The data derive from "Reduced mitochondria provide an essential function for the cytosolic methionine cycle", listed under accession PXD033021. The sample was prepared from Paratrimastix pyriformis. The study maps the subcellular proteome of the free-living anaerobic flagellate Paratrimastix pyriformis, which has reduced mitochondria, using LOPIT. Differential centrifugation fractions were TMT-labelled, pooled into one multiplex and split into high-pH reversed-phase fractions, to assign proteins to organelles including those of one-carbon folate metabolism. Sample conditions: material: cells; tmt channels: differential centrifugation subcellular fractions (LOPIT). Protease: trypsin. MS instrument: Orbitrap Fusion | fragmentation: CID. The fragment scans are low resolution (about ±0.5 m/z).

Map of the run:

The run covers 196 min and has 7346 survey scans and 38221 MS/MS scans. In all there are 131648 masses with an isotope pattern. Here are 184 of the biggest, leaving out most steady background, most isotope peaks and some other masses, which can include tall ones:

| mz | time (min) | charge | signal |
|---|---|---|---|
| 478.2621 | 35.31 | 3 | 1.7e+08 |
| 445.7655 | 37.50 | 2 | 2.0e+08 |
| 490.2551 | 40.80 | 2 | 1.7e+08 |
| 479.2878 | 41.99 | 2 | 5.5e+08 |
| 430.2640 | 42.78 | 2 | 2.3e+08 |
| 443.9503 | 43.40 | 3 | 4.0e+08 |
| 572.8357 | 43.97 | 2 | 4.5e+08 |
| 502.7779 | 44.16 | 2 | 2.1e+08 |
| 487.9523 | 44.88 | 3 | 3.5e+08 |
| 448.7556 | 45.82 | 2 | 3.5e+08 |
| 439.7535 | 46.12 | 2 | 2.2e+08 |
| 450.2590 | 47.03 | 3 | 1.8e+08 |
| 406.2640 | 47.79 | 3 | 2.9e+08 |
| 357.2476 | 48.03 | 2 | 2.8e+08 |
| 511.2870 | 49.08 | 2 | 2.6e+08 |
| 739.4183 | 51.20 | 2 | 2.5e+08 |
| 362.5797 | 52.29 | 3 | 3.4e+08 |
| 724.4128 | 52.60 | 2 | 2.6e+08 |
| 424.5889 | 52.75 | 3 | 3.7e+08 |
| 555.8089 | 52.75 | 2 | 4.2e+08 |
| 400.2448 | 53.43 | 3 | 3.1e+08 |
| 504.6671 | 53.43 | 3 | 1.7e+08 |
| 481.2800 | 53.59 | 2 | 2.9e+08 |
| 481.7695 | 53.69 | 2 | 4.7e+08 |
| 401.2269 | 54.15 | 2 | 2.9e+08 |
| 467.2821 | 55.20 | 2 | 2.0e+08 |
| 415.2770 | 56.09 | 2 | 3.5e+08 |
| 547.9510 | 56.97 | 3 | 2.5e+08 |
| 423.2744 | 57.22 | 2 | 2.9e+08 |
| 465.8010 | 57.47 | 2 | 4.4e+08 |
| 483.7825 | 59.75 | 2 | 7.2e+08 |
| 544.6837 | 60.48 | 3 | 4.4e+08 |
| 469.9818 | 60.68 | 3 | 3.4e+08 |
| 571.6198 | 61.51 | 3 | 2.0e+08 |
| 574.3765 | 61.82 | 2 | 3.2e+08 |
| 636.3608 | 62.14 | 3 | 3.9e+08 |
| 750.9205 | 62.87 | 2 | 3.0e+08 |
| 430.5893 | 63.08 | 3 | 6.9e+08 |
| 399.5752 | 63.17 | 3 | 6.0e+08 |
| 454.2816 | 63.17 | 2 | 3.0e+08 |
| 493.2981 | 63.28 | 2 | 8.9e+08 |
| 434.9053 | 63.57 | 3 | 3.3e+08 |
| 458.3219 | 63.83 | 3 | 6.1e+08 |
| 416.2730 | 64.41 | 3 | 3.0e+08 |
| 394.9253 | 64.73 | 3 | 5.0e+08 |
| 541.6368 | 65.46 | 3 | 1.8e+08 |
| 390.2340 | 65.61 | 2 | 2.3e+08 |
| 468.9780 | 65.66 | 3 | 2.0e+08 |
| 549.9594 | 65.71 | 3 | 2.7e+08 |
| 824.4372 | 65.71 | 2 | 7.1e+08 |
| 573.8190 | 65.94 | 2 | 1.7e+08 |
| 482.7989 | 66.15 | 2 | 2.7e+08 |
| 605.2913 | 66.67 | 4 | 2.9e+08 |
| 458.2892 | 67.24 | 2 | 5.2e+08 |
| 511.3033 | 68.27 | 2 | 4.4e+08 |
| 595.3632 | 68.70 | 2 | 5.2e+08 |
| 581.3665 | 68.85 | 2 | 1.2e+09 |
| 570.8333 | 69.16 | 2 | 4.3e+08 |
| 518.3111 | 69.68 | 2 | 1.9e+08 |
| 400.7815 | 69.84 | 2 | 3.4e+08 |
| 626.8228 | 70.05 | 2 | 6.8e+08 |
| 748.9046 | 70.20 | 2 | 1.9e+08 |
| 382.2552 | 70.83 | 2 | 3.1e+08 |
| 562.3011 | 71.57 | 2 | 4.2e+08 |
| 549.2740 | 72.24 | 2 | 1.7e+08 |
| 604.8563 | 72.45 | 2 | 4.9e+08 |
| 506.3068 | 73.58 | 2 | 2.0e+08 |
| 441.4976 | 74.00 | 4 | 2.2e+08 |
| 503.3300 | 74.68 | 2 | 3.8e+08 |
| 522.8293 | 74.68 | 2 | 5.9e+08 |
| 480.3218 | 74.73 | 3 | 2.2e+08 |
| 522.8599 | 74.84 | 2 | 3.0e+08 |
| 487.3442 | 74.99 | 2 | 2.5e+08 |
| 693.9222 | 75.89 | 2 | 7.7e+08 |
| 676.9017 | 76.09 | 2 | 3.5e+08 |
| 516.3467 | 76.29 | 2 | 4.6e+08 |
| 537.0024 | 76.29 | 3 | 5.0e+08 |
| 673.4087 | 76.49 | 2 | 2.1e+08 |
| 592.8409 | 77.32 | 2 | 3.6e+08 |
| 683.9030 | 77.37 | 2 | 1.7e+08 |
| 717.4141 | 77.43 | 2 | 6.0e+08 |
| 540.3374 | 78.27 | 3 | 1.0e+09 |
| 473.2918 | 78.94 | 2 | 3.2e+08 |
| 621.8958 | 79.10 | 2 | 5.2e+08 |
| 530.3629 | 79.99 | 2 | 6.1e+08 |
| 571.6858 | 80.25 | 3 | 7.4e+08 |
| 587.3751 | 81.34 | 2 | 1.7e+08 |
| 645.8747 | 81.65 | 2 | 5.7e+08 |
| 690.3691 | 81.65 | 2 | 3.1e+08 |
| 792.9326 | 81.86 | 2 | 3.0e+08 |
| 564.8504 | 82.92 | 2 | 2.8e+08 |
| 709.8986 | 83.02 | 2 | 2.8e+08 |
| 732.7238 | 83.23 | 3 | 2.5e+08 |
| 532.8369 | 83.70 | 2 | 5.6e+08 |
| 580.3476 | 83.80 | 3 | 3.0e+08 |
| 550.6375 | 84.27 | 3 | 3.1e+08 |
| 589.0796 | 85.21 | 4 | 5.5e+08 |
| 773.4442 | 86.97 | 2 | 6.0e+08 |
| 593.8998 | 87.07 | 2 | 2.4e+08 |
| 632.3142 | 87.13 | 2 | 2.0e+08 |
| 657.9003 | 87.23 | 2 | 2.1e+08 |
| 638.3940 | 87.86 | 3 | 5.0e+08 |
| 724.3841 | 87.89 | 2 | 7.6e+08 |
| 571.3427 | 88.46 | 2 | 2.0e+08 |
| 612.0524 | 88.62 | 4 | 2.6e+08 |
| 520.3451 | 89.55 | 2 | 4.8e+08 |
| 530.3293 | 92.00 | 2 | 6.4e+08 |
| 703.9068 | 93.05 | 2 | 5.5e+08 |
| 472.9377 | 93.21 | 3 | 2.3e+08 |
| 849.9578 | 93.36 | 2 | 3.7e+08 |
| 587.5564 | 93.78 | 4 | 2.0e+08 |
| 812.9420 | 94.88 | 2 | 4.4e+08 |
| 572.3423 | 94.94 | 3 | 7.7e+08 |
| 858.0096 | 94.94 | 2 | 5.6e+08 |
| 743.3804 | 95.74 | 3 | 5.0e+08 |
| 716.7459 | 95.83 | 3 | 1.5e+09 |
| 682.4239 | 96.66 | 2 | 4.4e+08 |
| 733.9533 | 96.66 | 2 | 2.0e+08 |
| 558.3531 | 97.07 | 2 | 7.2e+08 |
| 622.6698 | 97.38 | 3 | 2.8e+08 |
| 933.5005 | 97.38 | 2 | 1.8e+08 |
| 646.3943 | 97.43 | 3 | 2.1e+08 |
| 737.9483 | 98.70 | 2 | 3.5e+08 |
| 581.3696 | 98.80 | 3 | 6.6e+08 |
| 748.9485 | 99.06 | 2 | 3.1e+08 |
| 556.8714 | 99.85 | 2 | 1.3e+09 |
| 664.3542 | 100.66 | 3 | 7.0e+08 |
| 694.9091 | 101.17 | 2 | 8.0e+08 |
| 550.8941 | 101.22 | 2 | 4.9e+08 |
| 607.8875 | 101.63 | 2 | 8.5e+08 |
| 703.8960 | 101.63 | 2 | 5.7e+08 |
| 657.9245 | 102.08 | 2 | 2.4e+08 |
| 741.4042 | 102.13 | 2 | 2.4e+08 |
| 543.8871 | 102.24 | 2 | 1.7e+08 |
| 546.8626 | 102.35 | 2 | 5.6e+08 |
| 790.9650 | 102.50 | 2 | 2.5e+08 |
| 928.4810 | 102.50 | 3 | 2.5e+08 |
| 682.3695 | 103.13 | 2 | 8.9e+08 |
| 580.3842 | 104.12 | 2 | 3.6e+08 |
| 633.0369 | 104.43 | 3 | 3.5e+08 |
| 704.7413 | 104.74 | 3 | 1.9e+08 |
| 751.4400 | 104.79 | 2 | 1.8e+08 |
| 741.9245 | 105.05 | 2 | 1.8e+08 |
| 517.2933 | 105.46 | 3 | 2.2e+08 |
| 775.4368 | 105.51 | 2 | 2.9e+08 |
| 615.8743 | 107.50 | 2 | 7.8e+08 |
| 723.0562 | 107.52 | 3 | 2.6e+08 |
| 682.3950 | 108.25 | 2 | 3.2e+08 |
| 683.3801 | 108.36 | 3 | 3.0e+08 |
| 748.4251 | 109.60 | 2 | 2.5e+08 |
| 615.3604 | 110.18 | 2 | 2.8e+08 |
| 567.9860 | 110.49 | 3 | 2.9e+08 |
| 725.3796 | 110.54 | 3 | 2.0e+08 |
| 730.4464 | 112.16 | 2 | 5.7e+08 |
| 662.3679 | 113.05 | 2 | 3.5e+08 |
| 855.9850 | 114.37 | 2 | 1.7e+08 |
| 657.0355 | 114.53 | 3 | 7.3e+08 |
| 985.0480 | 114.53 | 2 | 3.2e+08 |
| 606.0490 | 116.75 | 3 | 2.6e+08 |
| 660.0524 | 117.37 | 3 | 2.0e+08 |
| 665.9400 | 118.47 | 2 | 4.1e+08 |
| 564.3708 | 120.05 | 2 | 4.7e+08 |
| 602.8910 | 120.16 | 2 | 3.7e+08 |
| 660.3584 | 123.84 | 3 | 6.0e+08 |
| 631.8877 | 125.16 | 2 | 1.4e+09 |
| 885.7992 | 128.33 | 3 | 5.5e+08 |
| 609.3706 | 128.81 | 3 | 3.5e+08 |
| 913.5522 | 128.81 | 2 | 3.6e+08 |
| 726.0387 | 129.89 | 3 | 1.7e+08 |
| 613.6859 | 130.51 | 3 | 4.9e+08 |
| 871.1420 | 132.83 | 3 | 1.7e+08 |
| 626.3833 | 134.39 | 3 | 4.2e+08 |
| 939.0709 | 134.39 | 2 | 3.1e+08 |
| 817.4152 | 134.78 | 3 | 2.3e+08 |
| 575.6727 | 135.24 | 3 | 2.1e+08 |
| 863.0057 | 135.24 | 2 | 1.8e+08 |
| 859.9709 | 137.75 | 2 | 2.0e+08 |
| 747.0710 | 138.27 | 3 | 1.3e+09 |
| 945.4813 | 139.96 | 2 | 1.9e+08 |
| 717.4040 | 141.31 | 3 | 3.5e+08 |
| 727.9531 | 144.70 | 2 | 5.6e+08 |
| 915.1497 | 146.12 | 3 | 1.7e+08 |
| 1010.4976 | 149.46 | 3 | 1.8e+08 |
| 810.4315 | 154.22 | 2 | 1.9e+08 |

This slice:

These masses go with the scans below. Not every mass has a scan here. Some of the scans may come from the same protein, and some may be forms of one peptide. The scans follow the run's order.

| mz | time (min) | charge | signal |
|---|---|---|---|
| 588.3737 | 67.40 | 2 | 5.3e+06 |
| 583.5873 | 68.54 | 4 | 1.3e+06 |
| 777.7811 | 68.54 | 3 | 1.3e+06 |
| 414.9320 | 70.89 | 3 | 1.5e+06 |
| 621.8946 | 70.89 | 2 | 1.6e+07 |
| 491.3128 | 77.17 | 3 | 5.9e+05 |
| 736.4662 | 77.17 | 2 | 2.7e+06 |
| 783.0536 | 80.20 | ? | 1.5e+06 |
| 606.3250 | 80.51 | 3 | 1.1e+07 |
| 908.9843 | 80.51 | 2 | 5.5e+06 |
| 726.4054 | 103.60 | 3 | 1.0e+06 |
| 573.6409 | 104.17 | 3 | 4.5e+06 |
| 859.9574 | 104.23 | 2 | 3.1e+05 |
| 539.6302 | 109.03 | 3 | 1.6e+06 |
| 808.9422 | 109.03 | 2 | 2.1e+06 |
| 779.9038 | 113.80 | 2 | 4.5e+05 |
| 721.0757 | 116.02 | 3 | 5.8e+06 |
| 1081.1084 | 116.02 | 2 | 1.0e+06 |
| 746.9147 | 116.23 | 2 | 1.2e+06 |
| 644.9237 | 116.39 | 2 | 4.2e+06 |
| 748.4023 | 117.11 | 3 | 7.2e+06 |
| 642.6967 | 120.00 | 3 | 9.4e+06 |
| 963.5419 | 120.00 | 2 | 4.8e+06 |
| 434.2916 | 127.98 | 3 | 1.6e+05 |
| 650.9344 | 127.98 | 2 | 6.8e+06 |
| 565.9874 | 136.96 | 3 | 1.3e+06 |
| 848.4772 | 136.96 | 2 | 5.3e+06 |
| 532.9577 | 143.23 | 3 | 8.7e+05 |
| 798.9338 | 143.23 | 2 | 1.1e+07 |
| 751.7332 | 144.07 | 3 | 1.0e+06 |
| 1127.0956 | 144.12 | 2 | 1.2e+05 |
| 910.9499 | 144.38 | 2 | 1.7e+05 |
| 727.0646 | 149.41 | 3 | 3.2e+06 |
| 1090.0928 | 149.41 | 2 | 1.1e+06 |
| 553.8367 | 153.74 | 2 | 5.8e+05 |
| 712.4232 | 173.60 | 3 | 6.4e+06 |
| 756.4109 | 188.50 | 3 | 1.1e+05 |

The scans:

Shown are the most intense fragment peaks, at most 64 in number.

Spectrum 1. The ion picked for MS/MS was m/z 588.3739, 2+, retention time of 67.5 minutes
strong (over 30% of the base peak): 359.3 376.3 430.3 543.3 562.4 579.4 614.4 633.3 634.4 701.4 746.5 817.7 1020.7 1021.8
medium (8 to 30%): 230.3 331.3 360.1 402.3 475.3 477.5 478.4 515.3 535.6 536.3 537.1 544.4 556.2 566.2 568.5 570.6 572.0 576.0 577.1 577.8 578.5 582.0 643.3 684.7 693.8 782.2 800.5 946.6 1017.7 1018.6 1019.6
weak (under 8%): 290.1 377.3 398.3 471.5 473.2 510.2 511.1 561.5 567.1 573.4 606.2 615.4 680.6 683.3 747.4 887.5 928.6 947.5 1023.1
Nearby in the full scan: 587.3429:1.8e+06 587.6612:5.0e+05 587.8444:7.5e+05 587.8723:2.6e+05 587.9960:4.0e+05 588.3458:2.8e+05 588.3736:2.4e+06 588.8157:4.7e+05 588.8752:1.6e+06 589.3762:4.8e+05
Plausible peptides:
1. (tmt)-EAIASVK(tmt), confident
What each peak is: 331.3 a1, 359.3 b1, 360.1 b1 isotope, 376.3 y1, 377.3 y1 isotope, 402.3 a2, 430.3 b2, 475.3 y2, 515.3 a3, 543.3 b3, 562.4 y3, 579.4 parent-H2O^2+, 614.4 b4, 633.3 y4, 634.4 y4 isotope, 683.3 b5-H2O, 701.4 b5, 746.5 y5, 747.4 y5 isotope, 800.5 b6, 817.7 y6

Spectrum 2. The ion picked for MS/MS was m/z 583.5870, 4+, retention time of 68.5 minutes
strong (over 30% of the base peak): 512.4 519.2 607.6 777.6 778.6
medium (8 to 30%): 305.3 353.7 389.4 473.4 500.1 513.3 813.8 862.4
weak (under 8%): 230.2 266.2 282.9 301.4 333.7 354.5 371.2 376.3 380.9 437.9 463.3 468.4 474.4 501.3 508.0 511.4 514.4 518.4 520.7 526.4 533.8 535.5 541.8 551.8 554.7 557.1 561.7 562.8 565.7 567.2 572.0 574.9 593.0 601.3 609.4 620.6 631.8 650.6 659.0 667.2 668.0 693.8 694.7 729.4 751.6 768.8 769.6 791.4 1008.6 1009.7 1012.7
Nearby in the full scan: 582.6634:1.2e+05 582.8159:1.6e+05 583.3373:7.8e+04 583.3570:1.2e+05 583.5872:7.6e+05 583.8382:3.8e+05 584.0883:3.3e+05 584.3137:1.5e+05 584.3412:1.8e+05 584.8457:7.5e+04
Plausible peptides:
1. (tmt)-APNPPAPASDDAPAK(tmt)PK(tmt), confident
What each peak is: 305.3 b4^2+, 353.7 b5^2+, 376.3 y1, 389.4 b6^2+, 473.4 y2, 474.4 y2 isotope, 500.1 y5^2+, 512.4 b3, 513.3 b3 isotope, 519.2 y11^3+, 535.5 y6^2+, 593.0 y7^2+, 607.6 y14^3+, 650.6 y8^2+, 729.4 y10^2+, 777.6 b6, 813.8 y12^2+, 862.4 y13^2+

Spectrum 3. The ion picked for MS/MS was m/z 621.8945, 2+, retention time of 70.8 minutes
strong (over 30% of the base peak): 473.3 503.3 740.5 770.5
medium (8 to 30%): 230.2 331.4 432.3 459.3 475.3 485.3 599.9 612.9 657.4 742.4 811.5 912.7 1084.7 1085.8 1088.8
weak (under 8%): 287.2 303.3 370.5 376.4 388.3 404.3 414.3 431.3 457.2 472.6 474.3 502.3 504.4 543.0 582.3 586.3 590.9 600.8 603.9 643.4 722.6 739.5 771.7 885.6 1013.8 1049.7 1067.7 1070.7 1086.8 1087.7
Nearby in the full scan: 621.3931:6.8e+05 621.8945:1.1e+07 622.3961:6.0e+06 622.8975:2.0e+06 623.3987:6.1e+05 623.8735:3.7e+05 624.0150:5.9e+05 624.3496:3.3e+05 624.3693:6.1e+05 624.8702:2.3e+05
Plausible peptides:
1. (tmt)-TTAPGLPK(tmt), confident
What each peak is: 303.3 a1, 331.4 b1, 376.4 y1, 404.3 a2, 414.3 b2-H2O, 432.3 b2, 473.3 y2, 474.3 y2 isotope, 475.3 a3, 485.3 b3-H2O, 503.3 b3, 504.4 b3 isotope, 586.3 y3, 612.9 parent-H2O^2+, 643.4 y4, 657.4 b5, 740.5 y5, 770.5 b6, 811.5 y6, 912.7 y7

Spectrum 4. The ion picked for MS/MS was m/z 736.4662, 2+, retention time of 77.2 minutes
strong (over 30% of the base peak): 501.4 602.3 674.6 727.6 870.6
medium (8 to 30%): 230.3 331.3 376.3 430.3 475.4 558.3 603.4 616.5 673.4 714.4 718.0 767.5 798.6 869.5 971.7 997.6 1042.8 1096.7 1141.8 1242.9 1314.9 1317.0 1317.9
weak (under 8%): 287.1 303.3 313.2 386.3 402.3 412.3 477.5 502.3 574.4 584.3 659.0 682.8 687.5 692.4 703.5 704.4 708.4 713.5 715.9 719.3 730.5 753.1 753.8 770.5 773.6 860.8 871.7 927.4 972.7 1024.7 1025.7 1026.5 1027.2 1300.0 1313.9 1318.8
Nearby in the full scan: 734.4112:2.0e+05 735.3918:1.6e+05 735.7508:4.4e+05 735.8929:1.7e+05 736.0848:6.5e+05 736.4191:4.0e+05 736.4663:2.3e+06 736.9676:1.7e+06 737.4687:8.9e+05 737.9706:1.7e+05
Plausible peptides:
1. (tmt)-TVATPVAQVK(tmt), confident
What each peak is: 303.3 a1, 331.3 b1, 376.3 y1, 402.3 a2, 412.3 b2-H2O, 430.3 b2, 475.4 y2, 501.4 b3, 502.3 b3 isotope, 574.4 a4, 584.3 b4-H2O, 602.3 b4, 674.6 y4, 727.6 parent-H2O^2+, 770.5 a6, 773.6 y5, 798.6 b6, 869.5 b7, 870.6 y6, 871.7 y6 isotope, 971.7 y7, 972.7 y7 isotope, 997.6 b8, 1024.7 y8-H2O, 1042.8 y8, 1096.7 b9, 1141.8 y9

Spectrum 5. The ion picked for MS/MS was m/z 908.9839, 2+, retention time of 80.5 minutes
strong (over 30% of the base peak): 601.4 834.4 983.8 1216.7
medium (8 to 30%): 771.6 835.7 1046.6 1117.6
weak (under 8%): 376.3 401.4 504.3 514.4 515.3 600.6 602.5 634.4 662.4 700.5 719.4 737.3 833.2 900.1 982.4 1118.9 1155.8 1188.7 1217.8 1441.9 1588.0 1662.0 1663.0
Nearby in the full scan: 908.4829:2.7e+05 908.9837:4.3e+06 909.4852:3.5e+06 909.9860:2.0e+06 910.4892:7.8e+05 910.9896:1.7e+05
Plausible peptides:
1. (tmt)-GGGGGFGDPDAVPQK(tmt), confident
What each peak is: 376.3 y1, 401.4 b3, 504.3 y2, 515.3 b5, 601.4 y3, 602.5 y3 isotope, 662.4 b6, 700.5 y4, 719.4 b7, 737.3 y13^2+, 771.6 y5, 834.4 b8, 900.1 parent-H2O^2+, 983.8 y7, 1046.6 b10, 1117.6 b11, 1155.8 y9, 1188.7 a12, 1216.7 b12, 1217.8 b12 isotope

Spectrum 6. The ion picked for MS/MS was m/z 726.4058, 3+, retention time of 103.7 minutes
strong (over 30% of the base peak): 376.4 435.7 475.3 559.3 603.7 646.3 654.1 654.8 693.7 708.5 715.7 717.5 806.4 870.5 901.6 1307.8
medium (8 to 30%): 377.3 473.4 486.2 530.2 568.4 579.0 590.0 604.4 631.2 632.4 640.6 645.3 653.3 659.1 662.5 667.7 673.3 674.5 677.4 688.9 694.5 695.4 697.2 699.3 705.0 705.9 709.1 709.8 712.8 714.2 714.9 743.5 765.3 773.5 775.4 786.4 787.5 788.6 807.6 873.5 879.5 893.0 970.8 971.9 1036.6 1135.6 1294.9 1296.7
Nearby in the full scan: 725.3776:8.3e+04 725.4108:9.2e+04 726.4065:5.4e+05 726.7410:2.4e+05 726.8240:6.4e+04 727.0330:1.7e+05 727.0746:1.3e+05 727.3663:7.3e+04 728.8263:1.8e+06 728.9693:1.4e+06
Against scan 4, this peptide measures about 705.28 Da heavier. Shared peaks include scan 4's y1, y4, y5 and y6. Shifted by that mass: that scan's b1 to 1036.6 (b7 here), b2 to 1135.6 (b8 here), b4 to 1307.8 (b10 here).
Plausible peptides:
1. (tmt)-SWM(ox)SPTTVATPVAQVK(tmt), confident
What each peak is: 376.4 y1, 377.3 y1 isotope, 475.3 y2 or a2, 559.3 b8-H2O^2+, 568.4 b8^2+, 603.7 y3 or b9^2+, 654.8 b10^2+, 674.5 y4, 773.5 y5, 870.5 y6, 901.6 b15^2+, 1036.6 b7, 1135.6 b8, 1307.8 b10

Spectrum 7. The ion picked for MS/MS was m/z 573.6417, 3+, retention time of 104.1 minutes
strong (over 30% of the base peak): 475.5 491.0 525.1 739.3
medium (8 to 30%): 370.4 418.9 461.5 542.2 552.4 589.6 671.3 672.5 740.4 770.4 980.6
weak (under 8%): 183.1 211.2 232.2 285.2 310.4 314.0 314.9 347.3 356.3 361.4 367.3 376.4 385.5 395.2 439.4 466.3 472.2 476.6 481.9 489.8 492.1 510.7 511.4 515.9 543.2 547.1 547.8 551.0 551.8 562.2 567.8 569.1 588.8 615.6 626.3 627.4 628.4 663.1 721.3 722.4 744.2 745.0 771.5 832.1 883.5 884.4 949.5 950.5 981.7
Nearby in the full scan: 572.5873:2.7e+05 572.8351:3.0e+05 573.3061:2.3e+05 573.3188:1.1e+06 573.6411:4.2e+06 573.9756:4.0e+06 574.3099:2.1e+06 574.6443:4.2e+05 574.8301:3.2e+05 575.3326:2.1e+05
Plausible peptides:
1. (tmt)-HSN(deam)GLPLVEFYGR, probable
What each peak is: 232.2 y2, 370.4 b5^2+, 395.2 y3, 418.9 b6^2+, 475.5 b7^2+, 491.0 y8^2+, 525.1 b8^2+, 542.2 y4, 543.2 y4 isotope, 589.6 b9^2+, 626.3 b4, 663.1 b10^2+, 671.3 y5, 672.5 y5 isotope, 721.3 b5-H2O, 722.4 b5-H2O isotope, 739.3 b5, 740.4 b5 isotope, 770.4 y6, 771.5 y6 isotope, 883.5 y7, 884.4 y7 isotope, 949.5 b7, 950.5 b7 isotope, 980.6 y8, 981.7 y8 isotope

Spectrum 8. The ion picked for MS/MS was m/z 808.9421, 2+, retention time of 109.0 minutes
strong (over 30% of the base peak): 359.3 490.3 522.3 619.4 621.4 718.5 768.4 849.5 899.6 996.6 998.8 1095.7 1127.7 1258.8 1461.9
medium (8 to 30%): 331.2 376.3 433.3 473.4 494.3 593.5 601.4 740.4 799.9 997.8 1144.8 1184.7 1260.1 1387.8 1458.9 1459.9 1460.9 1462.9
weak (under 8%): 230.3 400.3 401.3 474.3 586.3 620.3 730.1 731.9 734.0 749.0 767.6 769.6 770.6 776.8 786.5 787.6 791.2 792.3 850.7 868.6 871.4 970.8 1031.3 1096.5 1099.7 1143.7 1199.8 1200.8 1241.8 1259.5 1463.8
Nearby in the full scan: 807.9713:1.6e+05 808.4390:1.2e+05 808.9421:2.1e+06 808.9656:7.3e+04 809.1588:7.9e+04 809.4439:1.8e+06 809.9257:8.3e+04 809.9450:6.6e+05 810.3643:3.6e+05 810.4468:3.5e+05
Plausible peptides:
1. (tmt)-EYVFMVEGGK(tmt), confident
What each peak is: 331.2 a1, 359.3 b1, 376.3 y1, 433.3 y2, 473.4 y3-NH3, 474.3 y3-NH3 isotope, 490.3 y3, 494.3 a2, 522.3 b2, 593.5 a3, 601.4 y4-H2O, 619.4 y4, 620.3 y4 isotope, 621.4 b3, 718.5 y5, 740.4 a4, 768.4 b4, 799.9 parent-H2O^2+, 849.5 y6, 899.6 b5, 996.6 y7, 997.8 y7 isotope, 998.8 b6, 1095.7 y8, 1096.5 y8 isotope, 1099.7 a7, 1127.7 b7, 1184.7 b8, 1258.8 y9

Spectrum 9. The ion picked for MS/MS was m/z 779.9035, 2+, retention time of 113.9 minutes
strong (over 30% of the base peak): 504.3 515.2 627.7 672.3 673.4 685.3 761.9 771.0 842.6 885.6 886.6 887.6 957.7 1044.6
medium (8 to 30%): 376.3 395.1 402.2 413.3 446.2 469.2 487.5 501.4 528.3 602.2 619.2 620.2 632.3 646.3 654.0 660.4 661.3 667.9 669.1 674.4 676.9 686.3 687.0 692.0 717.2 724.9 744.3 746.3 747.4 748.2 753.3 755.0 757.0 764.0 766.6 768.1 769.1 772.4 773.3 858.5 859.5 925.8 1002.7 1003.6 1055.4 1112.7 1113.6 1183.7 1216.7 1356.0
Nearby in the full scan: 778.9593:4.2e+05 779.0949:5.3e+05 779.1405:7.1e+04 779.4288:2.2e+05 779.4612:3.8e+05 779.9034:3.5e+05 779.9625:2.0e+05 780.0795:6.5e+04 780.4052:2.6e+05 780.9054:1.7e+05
Plausible peptides:
1. (ac)-M(ox)DPLSDPLQQK(tmt), confident
What each peak is: 376.3 y1, 402.2 b3, 504.3 y2, 515.2 b4, 602.2 b5, 627.7 y9^2+, 632.3 y3, 685.3 y10^2+, 717.2 b6, 771.0 parent-H2O^2+, 842.6 y5, 957.7 y6, 1044.6 y7, 1055.4 b9

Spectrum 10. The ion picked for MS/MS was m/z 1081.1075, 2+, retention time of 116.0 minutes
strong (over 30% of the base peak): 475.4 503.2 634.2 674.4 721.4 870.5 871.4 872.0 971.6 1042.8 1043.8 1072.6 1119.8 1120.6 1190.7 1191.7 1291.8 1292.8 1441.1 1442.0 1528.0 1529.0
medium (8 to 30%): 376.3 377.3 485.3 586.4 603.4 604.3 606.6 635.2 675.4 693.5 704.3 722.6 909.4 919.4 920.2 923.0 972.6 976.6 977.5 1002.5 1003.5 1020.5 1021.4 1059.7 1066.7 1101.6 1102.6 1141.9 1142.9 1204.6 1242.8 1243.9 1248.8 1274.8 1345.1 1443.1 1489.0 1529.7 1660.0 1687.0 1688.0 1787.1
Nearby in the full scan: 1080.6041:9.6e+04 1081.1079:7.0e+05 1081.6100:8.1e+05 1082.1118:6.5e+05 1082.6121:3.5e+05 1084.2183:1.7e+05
Against scan 6, the neutral mass is about 16.00 Da lighter. The peaks in common include that scan's y1, y4 and y6. Shifted by that mass: scan 6's b7 to 1020.5, b8 to 1119.8, b10 to 1291.8.
Plausible peptides:
1. (tmt)-SWMSPTTVATPVAQVK(tmt), confident
What each peak is: 376.3 y1, 475.4 y2 or a2, 485.3 b2-H2O, 503.2 b2, 586.4 y3-NH3, 603.4 y3, 606.6 a3, 634.2 b3, 635.2 b3 isotope, 674.4 y4, 675.4 y4 isotope, 693.5 a4, 721.4 b4, 722.6 b4 isotope, 870.5 y6, 871.4 y6 isotope, 919.4 b6, 923.0 y15^2+, 971.6 y7, 972.6 y7 isotope, 1002.5 b7-H2O, 1003.5 b7-H2O isotope, 1020.5 b7, 1021.4 b7 isotope, 1042.8 y8, 1043.8 y8 isotope, 1101.6 b8-H2O, 1119.8 b8, 1120.6 b8 isotope, 1141.9 y9, 1190.7 b9, 1191.7 b9 isotope, 1242.8 y10, 1291.8 b10, 1441.1 y12, 1528.0 y13, 1687.0 b14

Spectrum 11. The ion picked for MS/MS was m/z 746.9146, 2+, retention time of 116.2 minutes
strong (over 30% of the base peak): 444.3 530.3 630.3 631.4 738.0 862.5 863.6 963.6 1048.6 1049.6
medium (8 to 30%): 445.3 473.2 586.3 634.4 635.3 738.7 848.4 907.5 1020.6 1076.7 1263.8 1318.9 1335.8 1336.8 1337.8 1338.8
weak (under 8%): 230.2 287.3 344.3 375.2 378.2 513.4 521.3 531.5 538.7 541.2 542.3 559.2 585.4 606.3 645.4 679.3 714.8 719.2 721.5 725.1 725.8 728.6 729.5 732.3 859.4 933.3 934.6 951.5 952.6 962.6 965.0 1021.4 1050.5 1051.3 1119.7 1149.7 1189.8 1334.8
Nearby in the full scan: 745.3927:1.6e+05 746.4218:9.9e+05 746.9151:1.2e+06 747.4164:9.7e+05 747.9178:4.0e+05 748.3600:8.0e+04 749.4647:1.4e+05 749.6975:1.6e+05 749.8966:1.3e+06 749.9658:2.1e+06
Plausible peptides:
1. (tmt)-NEIYVDLLER, confident
What each peak is: 287.3 y2-NH3, 344.3 b1, 473.2 b2, 513.4 y4-NH3, 530.3 y4, 531.5 y4 isotope, 586.3 b3, 645.4 y5, 721.5 a4, 732.3 b4-NH3, 738.0 parent-H2O^2+, 848.4 b5, 907.5 y7, 963.6 b6, 1020.6 y8, 1076.7 b7, 1149.7 y9, 1189.8 b8, 1318.9 b9

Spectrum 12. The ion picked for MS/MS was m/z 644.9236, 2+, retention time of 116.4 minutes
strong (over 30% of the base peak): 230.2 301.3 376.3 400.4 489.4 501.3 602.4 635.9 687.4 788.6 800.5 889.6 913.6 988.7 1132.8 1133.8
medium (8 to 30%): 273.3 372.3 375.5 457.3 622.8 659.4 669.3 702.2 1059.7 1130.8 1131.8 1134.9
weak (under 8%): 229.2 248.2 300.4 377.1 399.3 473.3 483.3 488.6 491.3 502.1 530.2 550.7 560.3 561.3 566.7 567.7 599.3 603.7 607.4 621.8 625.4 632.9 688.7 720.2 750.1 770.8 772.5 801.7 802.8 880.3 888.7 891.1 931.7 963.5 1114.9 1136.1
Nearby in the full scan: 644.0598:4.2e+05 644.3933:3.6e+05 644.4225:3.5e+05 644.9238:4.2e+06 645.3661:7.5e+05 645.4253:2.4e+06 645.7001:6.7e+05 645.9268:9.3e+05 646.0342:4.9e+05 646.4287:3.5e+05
Plausible peptides:
1. (tmt)-AVTWLIK(tmt), confident
What each peak is: 273.3 a1, 301.3 b1, 372.3 a2, 376.3 y1, 400.4 b2, 473.3 a3, 483.3 b3-H2O, 489.4 y2, 501.3 b3, 602.4 y3, 635.9 parent-H2O^2+, 659.4 a4, 669.3 b4-H2O, 687.4 b4, 772.5 a5, 788.6 y4, 800.5 b5, 801.7 b5 isotope, 889.6 y5, 913.6 b6, 988.7 y6

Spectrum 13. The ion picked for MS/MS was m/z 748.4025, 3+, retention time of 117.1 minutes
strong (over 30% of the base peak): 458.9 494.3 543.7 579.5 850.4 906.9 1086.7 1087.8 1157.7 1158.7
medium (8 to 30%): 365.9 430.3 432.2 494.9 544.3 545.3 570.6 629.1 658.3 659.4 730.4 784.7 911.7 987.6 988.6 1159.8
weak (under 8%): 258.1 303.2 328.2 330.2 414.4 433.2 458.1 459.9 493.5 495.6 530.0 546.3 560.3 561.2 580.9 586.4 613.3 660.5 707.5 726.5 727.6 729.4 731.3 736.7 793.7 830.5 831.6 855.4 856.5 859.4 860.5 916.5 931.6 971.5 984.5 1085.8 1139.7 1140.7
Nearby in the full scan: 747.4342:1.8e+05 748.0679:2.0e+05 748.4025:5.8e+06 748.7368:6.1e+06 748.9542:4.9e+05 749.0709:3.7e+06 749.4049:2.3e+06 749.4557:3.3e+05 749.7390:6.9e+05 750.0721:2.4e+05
Plausible peptides:
1. (tmt)-C(cam)VAVAEGAVPETTALLEQR, confident
What each peak is: 303.2 y2, 430.3 b6^2+, 432.2 y3, 433.2 y3 isotope, 458.9 b7^2+, 494.3 b8^2+, 543.7 b9^2+, 545.3 y4, 546.3 y4 isotope, 560.3 b3, 579.5 y10^2+, 629.1 y11^2+, 658.3 y5, 659.4 b4, 660.5 b4 isotope, 707.5 b12^2+, 729.4 y6, 730.4 b5, 731.3 b5 isotope, 830.5 y7, 831.6 y7 isotope, 850.4 b15^2+, 859.4 b6, 860.5 b6 isotope, 906.9 b16^2+, 916.5 b7, 931.6 y8, 987.6 b8, 988.6 b8 isotope, 1086.7 b9, 1087.8 b9 isotope, 1157.7 y10, 1158.7 y10 isotope

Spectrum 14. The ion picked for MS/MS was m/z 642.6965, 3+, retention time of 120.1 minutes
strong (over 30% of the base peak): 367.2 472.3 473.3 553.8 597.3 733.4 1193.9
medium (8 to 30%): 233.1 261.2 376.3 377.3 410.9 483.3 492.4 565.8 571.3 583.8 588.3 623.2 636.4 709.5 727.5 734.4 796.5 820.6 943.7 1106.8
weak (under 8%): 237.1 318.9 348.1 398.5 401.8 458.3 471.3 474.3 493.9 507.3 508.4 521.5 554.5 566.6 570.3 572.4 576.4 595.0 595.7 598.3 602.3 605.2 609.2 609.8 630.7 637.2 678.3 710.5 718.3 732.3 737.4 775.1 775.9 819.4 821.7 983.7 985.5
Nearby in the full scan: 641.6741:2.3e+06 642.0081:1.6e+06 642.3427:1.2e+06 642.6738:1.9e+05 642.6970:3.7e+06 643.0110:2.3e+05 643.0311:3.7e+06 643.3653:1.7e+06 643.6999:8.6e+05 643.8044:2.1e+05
Plausible peptides:
1. (tmt)-EVIPQFYSPYPK(tmt), confident
What each peak is: 318.9 y3^2+, 367.2 y4^2+, 376.3 y1, 410.9 y5^2+, 458.3 b2, 472.3 b6^2+, 473.3 y2, 474.3 y2 isotope, 483.3 y6-H2O^2+, 492.4 y6^2+, 553.8 b7^2+, 565.8 y7^2+, 571.3 b3, 572.4 b3 isotope, 588.3 b8-H2O^2+, 597.3 b8^2+, 636.4 y3, 727.5 b10^2+, 733.4 y4, 734.4 y4 isotope, 796.5 b5, 820.6 y5, 821.7 y5 isotope, 943.7 b6, 983.7 y6

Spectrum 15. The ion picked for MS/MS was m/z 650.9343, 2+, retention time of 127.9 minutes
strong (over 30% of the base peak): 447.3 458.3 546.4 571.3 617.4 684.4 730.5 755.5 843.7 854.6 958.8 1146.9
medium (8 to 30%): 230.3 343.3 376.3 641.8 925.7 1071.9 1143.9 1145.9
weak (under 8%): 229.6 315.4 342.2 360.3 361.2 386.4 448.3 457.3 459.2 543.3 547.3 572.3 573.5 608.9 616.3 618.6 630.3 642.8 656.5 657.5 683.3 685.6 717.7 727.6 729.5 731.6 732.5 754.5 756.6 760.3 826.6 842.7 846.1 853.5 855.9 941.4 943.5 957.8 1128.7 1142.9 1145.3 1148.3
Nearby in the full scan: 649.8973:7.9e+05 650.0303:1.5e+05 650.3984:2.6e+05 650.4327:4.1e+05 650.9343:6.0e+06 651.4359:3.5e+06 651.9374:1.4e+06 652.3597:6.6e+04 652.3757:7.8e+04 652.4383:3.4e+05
Plausible peptides:
1. (tmt)-LDLLAVAK(tmt), confident
What each peak is: 315.4 a1, 343.3 b1, 376.3 y1, 447.3 y2, 448.3 y2 isotope, 458.3 b2, 459.2 b2 isotope, 543.3 a3, 546.4 y3, 547.3 y3 isotope, 571.3 b3, 572.3 b3 isotope, 617.4 y4, 618.6 y4 isotope, 641.8 parent-H2O^2+, 656.5 a4, 684.4 b4, 727.6 a5, 730.5 y5, 731.6 y5 isotope, 755.5 b5, 756.6 b5 isotope, 843.7 y6, 854.6 b6, 925.7 b7, 958.8 y7

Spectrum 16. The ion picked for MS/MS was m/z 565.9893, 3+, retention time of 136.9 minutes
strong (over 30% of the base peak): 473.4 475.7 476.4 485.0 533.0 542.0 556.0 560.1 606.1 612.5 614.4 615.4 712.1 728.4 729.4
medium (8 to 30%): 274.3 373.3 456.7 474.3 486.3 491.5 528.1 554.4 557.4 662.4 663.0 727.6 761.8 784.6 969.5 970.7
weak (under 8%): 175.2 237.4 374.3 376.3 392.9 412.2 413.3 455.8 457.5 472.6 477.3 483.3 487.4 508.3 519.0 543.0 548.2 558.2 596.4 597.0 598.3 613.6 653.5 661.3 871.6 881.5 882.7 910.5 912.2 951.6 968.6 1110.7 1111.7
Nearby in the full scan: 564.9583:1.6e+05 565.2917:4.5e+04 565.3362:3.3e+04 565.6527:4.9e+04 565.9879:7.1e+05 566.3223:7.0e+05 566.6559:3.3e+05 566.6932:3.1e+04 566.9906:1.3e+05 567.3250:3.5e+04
Plausible peptides:
1. (tmt)-MFGYPSGLGALVVR, confident
What each peak is: 175.2 y1, 274.3 y2, 373.3 y3, 374.3 y3 isotope, 392.9 y8^2+, 456.7 b6^2+, 485.0 y10^2+, 486.3 y4, 487.4 y4 isotope, 508.3 b2, 533.0 b8-H2O^2+, 542.0 b8^2+, 557.4 y5, 558.2 y5 isotope, 560.1 parent-H2O^3+, 596.4 y6-H2O, 606.1 b10^2+, 614.4 y6, 615.4 y6 isotope, 653.5 b11-H2O^2+, 662.4 b11^2+, 712.1 b12^2+, 727.6 y7, 728.4 b4, 729.4 b4 isotope, 761.8 b13^2+, 784.6 y8, 871.6 y9, 968.6 y10, 969.5 b7

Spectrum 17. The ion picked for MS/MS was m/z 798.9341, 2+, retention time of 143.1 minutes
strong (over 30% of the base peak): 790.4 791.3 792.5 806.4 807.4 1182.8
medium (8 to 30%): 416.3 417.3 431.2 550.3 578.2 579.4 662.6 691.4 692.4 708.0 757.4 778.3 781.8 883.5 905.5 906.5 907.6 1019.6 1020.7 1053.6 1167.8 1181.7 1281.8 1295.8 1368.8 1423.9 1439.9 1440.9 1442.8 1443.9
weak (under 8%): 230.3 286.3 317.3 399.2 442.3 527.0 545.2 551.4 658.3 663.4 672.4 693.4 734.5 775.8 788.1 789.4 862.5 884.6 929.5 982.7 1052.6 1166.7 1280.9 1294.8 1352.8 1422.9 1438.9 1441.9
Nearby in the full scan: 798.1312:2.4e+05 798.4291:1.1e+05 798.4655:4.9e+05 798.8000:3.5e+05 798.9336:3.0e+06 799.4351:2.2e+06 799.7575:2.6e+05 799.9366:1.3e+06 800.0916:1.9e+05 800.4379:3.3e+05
Plausible peptides:
1. (tmt)-SNFLDVFEIGAR, confident
What each peak is: 286.3 y3-NH3, 317.3 b1, 399.2 y4-NH3, 416.3 y4, 417.3 y4 isotope, 431.2 b2, 545.2 y5, 550.3 a3, 578.2 b3, 579.4 b3 isotope, 691.4 b4, 692.4 y6, 693.4 y6 isotope, 778.3 a5, 789.4 b5-NH3, 790.4 parent-H2O^2+, 791.3 y7, 806.4 b5, 905.5 b6, 906.5 y8, 907.6 y8 isotope, 1019.6 y9, 1052.6 b7, 1166.7 y10, 1181.7 b8, 1294.8 b9, 1422.9 b11

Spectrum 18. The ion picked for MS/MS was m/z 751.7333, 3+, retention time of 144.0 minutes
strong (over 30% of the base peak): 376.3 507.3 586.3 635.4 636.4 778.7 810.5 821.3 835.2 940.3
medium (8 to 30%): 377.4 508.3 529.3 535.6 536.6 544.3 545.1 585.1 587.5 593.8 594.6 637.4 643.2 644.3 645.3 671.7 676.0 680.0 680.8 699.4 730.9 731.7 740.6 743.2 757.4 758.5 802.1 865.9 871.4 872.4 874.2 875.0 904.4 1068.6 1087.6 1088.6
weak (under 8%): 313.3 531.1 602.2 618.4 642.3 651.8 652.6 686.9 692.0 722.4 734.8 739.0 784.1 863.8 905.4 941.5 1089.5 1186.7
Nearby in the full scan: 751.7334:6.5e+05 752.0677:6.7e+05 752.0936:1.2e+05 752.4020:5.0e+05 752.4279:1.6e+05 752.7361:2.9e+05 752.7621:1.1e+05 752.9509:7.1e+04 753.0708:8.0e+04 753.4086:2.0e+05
Plausible peptides:
1. (tmt)-N(deam)GEIINSEVDGFIQMK(tmt), probable
What each peak is: 376.3 y1, 377.4 y1 isotope, 507.3 y2, 531.1 b3, 544.3 b8^2+, 585.1 b9-H2O^2+, 593.8 b9^2+, 618.4 y3-NH3, 635.4 y3, 642.3 b10-H2O^2+, 644.3 b4, 645.3 b4 isotope, 680.0 b11^2+, 692.0 y10^2+, 757.4 b5, 871.4 b6, 874.2 b14^2+, 941.5 b7-NH3, 1087.6 b8, 1186.7 b9

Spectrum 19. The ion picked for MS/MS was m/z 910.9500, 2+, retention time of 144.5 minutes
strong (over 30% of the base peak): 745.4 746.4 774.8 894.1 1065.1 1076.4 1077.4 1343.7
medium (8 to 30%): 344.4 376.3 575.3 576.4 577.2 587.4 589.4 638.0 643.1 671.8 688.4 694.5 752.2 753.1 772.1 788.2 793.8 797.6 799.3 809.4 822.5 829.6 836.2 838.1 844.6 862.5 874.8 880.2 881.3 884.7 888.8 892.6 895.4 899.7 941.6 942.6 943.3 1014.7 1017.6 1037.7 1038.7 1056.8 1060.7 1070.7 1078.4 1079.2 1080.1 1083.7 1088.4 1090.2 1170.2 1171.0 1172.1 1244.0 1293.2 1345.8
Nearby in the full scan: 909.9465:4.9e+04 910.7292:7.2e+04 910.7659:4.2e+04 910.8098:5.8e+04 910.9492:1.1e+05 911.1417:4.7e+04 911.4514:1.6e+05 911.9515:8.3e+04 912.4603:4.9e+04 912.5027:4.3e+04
Plausible peptides: none found

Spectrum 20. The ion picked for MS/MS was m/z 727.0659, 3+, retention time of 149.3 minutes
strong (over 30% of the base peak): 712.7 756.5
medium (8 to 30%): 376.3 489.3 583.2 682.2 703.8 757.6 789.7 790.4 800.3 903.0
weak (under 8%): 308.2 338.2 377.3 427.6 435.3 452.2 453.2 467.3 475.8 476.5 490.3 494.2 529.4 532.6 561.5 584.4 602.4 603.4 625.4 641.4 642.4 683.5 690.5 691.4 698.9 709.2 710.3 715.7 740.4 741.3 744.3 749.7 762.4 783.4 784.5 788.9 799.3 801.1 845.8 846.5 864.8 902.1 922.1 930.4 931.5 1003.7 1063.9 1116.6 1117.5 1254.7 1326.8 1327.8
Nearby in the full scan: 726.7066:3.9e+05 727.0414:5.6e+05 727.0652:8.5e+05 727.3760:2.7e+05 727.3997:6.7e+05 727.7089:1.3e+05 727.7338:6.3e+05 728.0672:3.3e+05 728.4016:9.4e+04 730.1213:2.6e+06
Plausible peptides:
1. (tmt)-VLSLNPPIGEFTVMNYR, confident
What each peak is: 338.2 y2, 452.2 y3, 453.2 y3 isotope, 529.4 b3, 583.2 y4, 584.4 y4 isotope, 642.4 b4, 682.2 y5, 698.9 b11^2+, 703.8 y12-NH3^2+ or y12-H2O^2+, 712.7 y12^2+, 740.4 b12-H2O^2+, 756.5 b5, 757.6 b5 isotope, 783.4 y6, 784.5 y6 isotope, 790.4 b13-H2O^2+ or b13-NH3^2+, 930.4 y7, 1116.6 y9, 1117.5 y9 isotope

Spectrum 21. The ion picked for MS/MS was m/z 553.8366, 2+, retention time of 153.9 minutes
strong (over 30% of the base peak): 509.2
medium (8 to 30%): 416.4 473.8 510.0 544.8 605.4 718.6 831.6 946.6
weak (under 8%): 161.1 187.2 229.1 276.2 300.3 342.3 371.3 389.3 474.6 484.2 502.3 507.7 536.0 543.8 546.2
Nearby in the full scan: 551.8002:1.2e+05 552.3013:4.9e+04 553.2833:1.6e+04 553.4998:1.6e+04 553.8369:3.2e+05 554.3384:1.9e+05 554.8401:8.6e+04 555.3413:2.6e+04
Plausible peptides:
1. (tmt)-YLVLLDAA, confident
What each peak is: 161.1 y2, 276.2 y3, 371.3 y4-H2O, 389.3 y4, 502.3 y5, 544.8 parent-H2O^2+, 605.4 b3, 718.6 b4, 831.6 b5, 946.6 b6

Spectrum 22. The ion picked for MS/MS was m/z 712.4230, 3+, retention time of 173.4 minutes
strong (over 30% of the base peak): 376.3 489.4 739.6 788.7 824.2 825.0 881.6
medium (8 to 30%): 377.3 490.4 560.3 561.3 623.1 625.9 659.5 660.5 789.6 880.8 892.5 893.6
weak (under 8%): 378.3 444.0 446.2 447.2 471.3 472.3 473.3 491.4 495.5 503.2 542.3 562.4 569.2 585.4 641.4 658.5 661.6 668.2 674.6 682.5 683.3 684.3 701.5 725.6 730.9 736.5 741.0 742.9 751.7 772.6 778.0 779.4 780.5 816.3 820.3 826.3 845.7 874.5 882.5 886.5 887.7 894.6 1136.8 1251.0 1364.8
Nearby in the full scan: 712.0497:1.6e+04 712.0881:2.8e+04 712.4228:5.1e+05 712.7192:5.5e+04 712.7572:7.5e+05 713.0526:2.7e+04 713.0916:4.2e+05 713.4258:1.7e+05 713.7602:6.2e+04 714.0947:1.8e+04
Plausible peptides:
1. (tmt)-FEDGTLPFLNIVALK(tmt), confident
What each peak is: 376.3 y1, 472.3 y2-NH3, 473.3 y2-NH3 isotope, 489.4 y2, 490.4 y2 isotope, 659.5 y4, 682.5 b10^2+, 779.4 b5, 788.7 b12^2+, 824.2 b13^2+, 880.8 b14^2+, 886.5 y6, 892.5 b6

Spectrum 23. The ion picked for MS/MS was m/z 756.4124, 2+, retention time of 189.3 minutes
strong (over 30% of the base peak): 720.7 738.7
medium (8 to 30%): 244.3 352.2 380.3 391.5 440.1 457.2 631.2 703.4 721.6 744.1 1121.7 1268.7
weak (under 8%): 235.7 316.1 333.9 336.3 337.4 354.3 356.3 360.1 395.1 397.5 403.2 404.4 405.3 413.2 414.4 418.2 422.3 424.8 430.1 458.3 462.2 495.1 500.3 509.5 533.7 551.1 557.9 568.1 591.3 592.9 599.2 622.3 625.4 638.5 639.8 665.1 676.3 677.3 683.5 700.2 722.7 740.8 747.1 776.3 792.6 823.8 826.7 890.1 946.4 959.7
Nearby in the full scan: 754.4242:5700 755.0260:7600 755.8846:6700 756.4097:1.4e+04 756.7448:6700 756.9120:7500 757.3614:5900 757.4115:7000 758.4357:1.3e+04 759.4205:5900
Plausible peptides: no peptide assigned

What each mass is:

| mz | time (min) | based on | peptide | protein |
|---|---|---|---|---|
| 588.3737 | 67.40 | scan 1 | (tmt)-EAIASVK(tmt) | Aldehyde dehydrogenase (A0ABQ8UEA7) |
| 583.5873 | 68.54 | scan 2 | (tmt)-APNPPAPASDDAPAK(tmt)PK(tmt) | Smad nuclear-interacting protein 1 (A0ABQ8UNQ1) |
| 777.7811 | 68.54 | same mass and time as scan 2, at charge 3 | (tmt)-APNPPAPASDDAPAK(tmt)PK(tmt) | Smad nuclear-interacting protein 1 (A0ABQ8UNQ1) |
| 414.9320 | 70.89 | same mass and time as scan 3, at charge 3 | (tmt)-TTAPGLPK(tmt) | Molybdenum cofactor sulfurase (A0ABQ8USH1) |
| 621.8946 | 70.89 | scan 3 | (tmt)-TTAPGLPK(tmt) | Molybdenum cofactor sulfurase (A0ABQ8USH1) |
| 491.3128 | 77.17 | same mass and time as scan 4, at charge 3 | (tmt)-TVATPVAQVK(tmt) | Aldehyde dehydrogenase (A0ABQ8UEA7) |
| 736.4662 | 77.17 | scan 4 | (tmt)-TVATPVAQVK(tmt) | Aldehyde dehydrogenase (A0ABQ8UEA7) |
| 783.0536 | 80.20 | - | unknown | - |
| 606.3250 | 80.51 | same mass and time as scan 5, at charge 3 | (tmt)-GGGGGFGDPDAVPQK(tmt) | ATP-dependent RNA helicase (A0ABQ8U2U5) |
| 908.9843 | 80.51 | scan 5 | (tmt)-GGGGGFGDPDAVPQK(tmt) | ATP-dependent RNA helicase (A0ABQ8U2U5) |
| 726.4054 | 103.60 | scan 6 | (tmt)-SWM(ox)SPTTVATPVAQVK(tmt) | Aldehyde dehydrogenase (A0ABQ8UEA7) |
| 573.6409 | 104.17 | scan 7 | (tmt)-HSN(deam)GLPLVEFYGR | Molybdenum cofactor sulfurase (A0ABQ8USH1) |
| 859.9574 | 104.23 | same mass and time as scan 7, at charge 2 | (tmt)-HSN(deam)GLPLVEFYGR | Molybdenum cofactor sulfurase (A0ABQ8USH1) |
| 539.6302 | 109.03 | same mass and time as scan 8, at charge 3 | (tmt)-EYVFMVEGGK(tmt) | Smad nuclear-interacting protein 1 (A0ABQ8UNQ1) |
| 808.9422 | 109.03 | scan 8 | (tmt)-EYVFMVEGGK(tmt) | Smad nuclear-interacting protein 1 (A0ABQ8UNQ1) |
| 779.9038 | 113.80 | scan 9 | (ac)-M(ox)DPLSDPLQQK(tmt) | Aldehyde dehydrogenase (A0ABQ8UEA7) |
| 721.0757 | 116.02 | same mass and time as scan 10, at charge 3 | (tmt)-SWMSPTTVATPVAQVK(tmt) | Aldehyde dehydrogenase (A0ABQ8UEA7) |
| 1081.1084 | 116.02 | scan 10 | (tmt)-SWMSPTTVATPVAQVK(tmt) | Aldehyde dehydrogenase (A0ABQ8UEA7) |
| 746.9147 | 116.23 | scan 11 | (tmt)-NEIYVDLLER | Adaptor protein complex 4 (AP-4) (A0ABQ8UJF9) |
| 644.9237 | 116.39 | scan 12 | (tmt)-AVTWLIK(tmt) | Adaptor protein complex 4 (AP-4) (A0ABQ8UJF9) |
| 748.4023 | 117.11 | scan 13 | (tmt)-C(cam)VAVAEGAVPETTALLEQR | Aldehyde dehydrogenase (A0ABQ8UEA7) |
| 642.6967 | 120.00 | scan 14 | (tmt)-EVIPQFYSPYPK(tmt) | Aldehyde dehydrogenase (A0ABQ8UEA7) |
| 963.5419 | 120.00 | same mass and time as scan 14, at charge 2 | (tmt)-EVIPQFYSPYPK(tmt) | Aldehyde dehydrogenase (A0ABQ8UEA7) |
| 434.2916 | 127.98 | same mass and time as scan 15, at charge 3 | (tmt)-LDLLAVAK(tmt) | ATP-dependent RNA helicase (A0ABQ8U2U5) |
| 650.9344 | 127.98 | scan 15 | (tmt)-LDLLAVAK(tmt) | ATP-dependent RNA helicase (A0ABQ8U2U5) |
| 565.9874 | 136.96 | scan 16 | (tmt)-MFGYPSGLGALVVR | Molybdenum cofactor sulfurase (A0ABQ8USH1) |
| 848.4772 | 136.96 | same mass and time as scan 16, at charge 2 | (tmt)-MFGYPSGLGALVVR | Molybdenum cofactor sulfurase (A0ABQ8USH1) |
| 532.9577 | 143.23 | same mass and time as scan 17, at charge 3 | (tmt)-SNFLDVFEIGAR | Molybdenum cofactor sulfurase (A0ABQ8USH1) |
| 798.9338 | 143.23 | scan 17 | (tmt)-SNFLDVFEIGAR | Molybdenum cofactor sulfurase (A0ABQ8USH1) |
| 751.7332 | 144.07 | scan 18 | (tmt)-N(deam)GEIINSEVDGFIQMK(tmt) | Adaptor protein complex 4 (AP-4) (A0ABQ8UJF9) |
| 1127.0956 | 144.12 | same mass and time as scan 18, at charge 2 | (tmt)-N(deam)GEIINSEVDGFIQMK(tmt) | Adaptor protein complex 4 (AP-4) (A0ABQ8UJF9) |
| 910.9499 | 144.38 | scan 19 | unknown | - |
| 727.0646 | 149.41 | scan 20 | (tmt)-VLSLNPPIGEFTVMNYR | Adaptor protein complex 4 (AP-4) (A0ABQ8UJF9) |
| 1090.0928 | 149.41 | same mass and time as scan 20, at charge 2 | (tmt)-VLSLNPPIGEFTVMNYR | Adaptor protein complex 4 (AP-4) (A0ABQ8UJF9) |
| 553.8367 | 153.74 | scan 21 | (tmt)-YLVLLDAA | Molybdenum cofactor sulfurase (A0ABQ8USH1) |
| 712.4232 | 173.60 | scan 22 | (tmt)-FEDGTLPFLNIVALK(tmt) | Molybdenum cofactor sulfurase (A0ABQ8USH1) |
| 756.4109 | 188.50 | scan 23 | unknown | - |

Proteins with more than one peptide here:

- Scans 1, 4, 6, 9, 10, 13 and 14: 6 peptides of Aldehyde dehydrogenase (PAPYR_6856, A0ABQ8UEA7). These scans cover residues 1-11, 192-214, 283-301 and 387-398 of its 584 residues.
- Scans 2 and 8: 2 peptides of Smad nuclear-interacting protein 1 (PAPYR_4393, A0ABQ8UNQ1). These scans cover residues 6-22 and 167-176 of its 270 residues.
- Scans 3, 7, 16, 17, 21 and 22: 6 peptides of Molybdenum cofactor sulfurase (PAPYR_1951, A0ABQ8USH1). These scans cover residues 226-233, 330-337, 362-375, 412-426, 460-472 and 582-593 of its 598 residues.
- Scans 5 and 15: 2 peptides of ATP-dependent RNA helicase (PAPYR_11923, A0ABQ8U2U5). These scans cover residues 256-263 and 288-302 of its 352 residues.
- Scans 11, 12, 18 and 20: 4 peptides of Adaptor protein complex 4 (AP-4) (PAPYR_5907, A0ABQ8UJF9). These scans cover residues 977-986, 994-1009, 1062-1078 and 1160-1166 of its 1212 residues.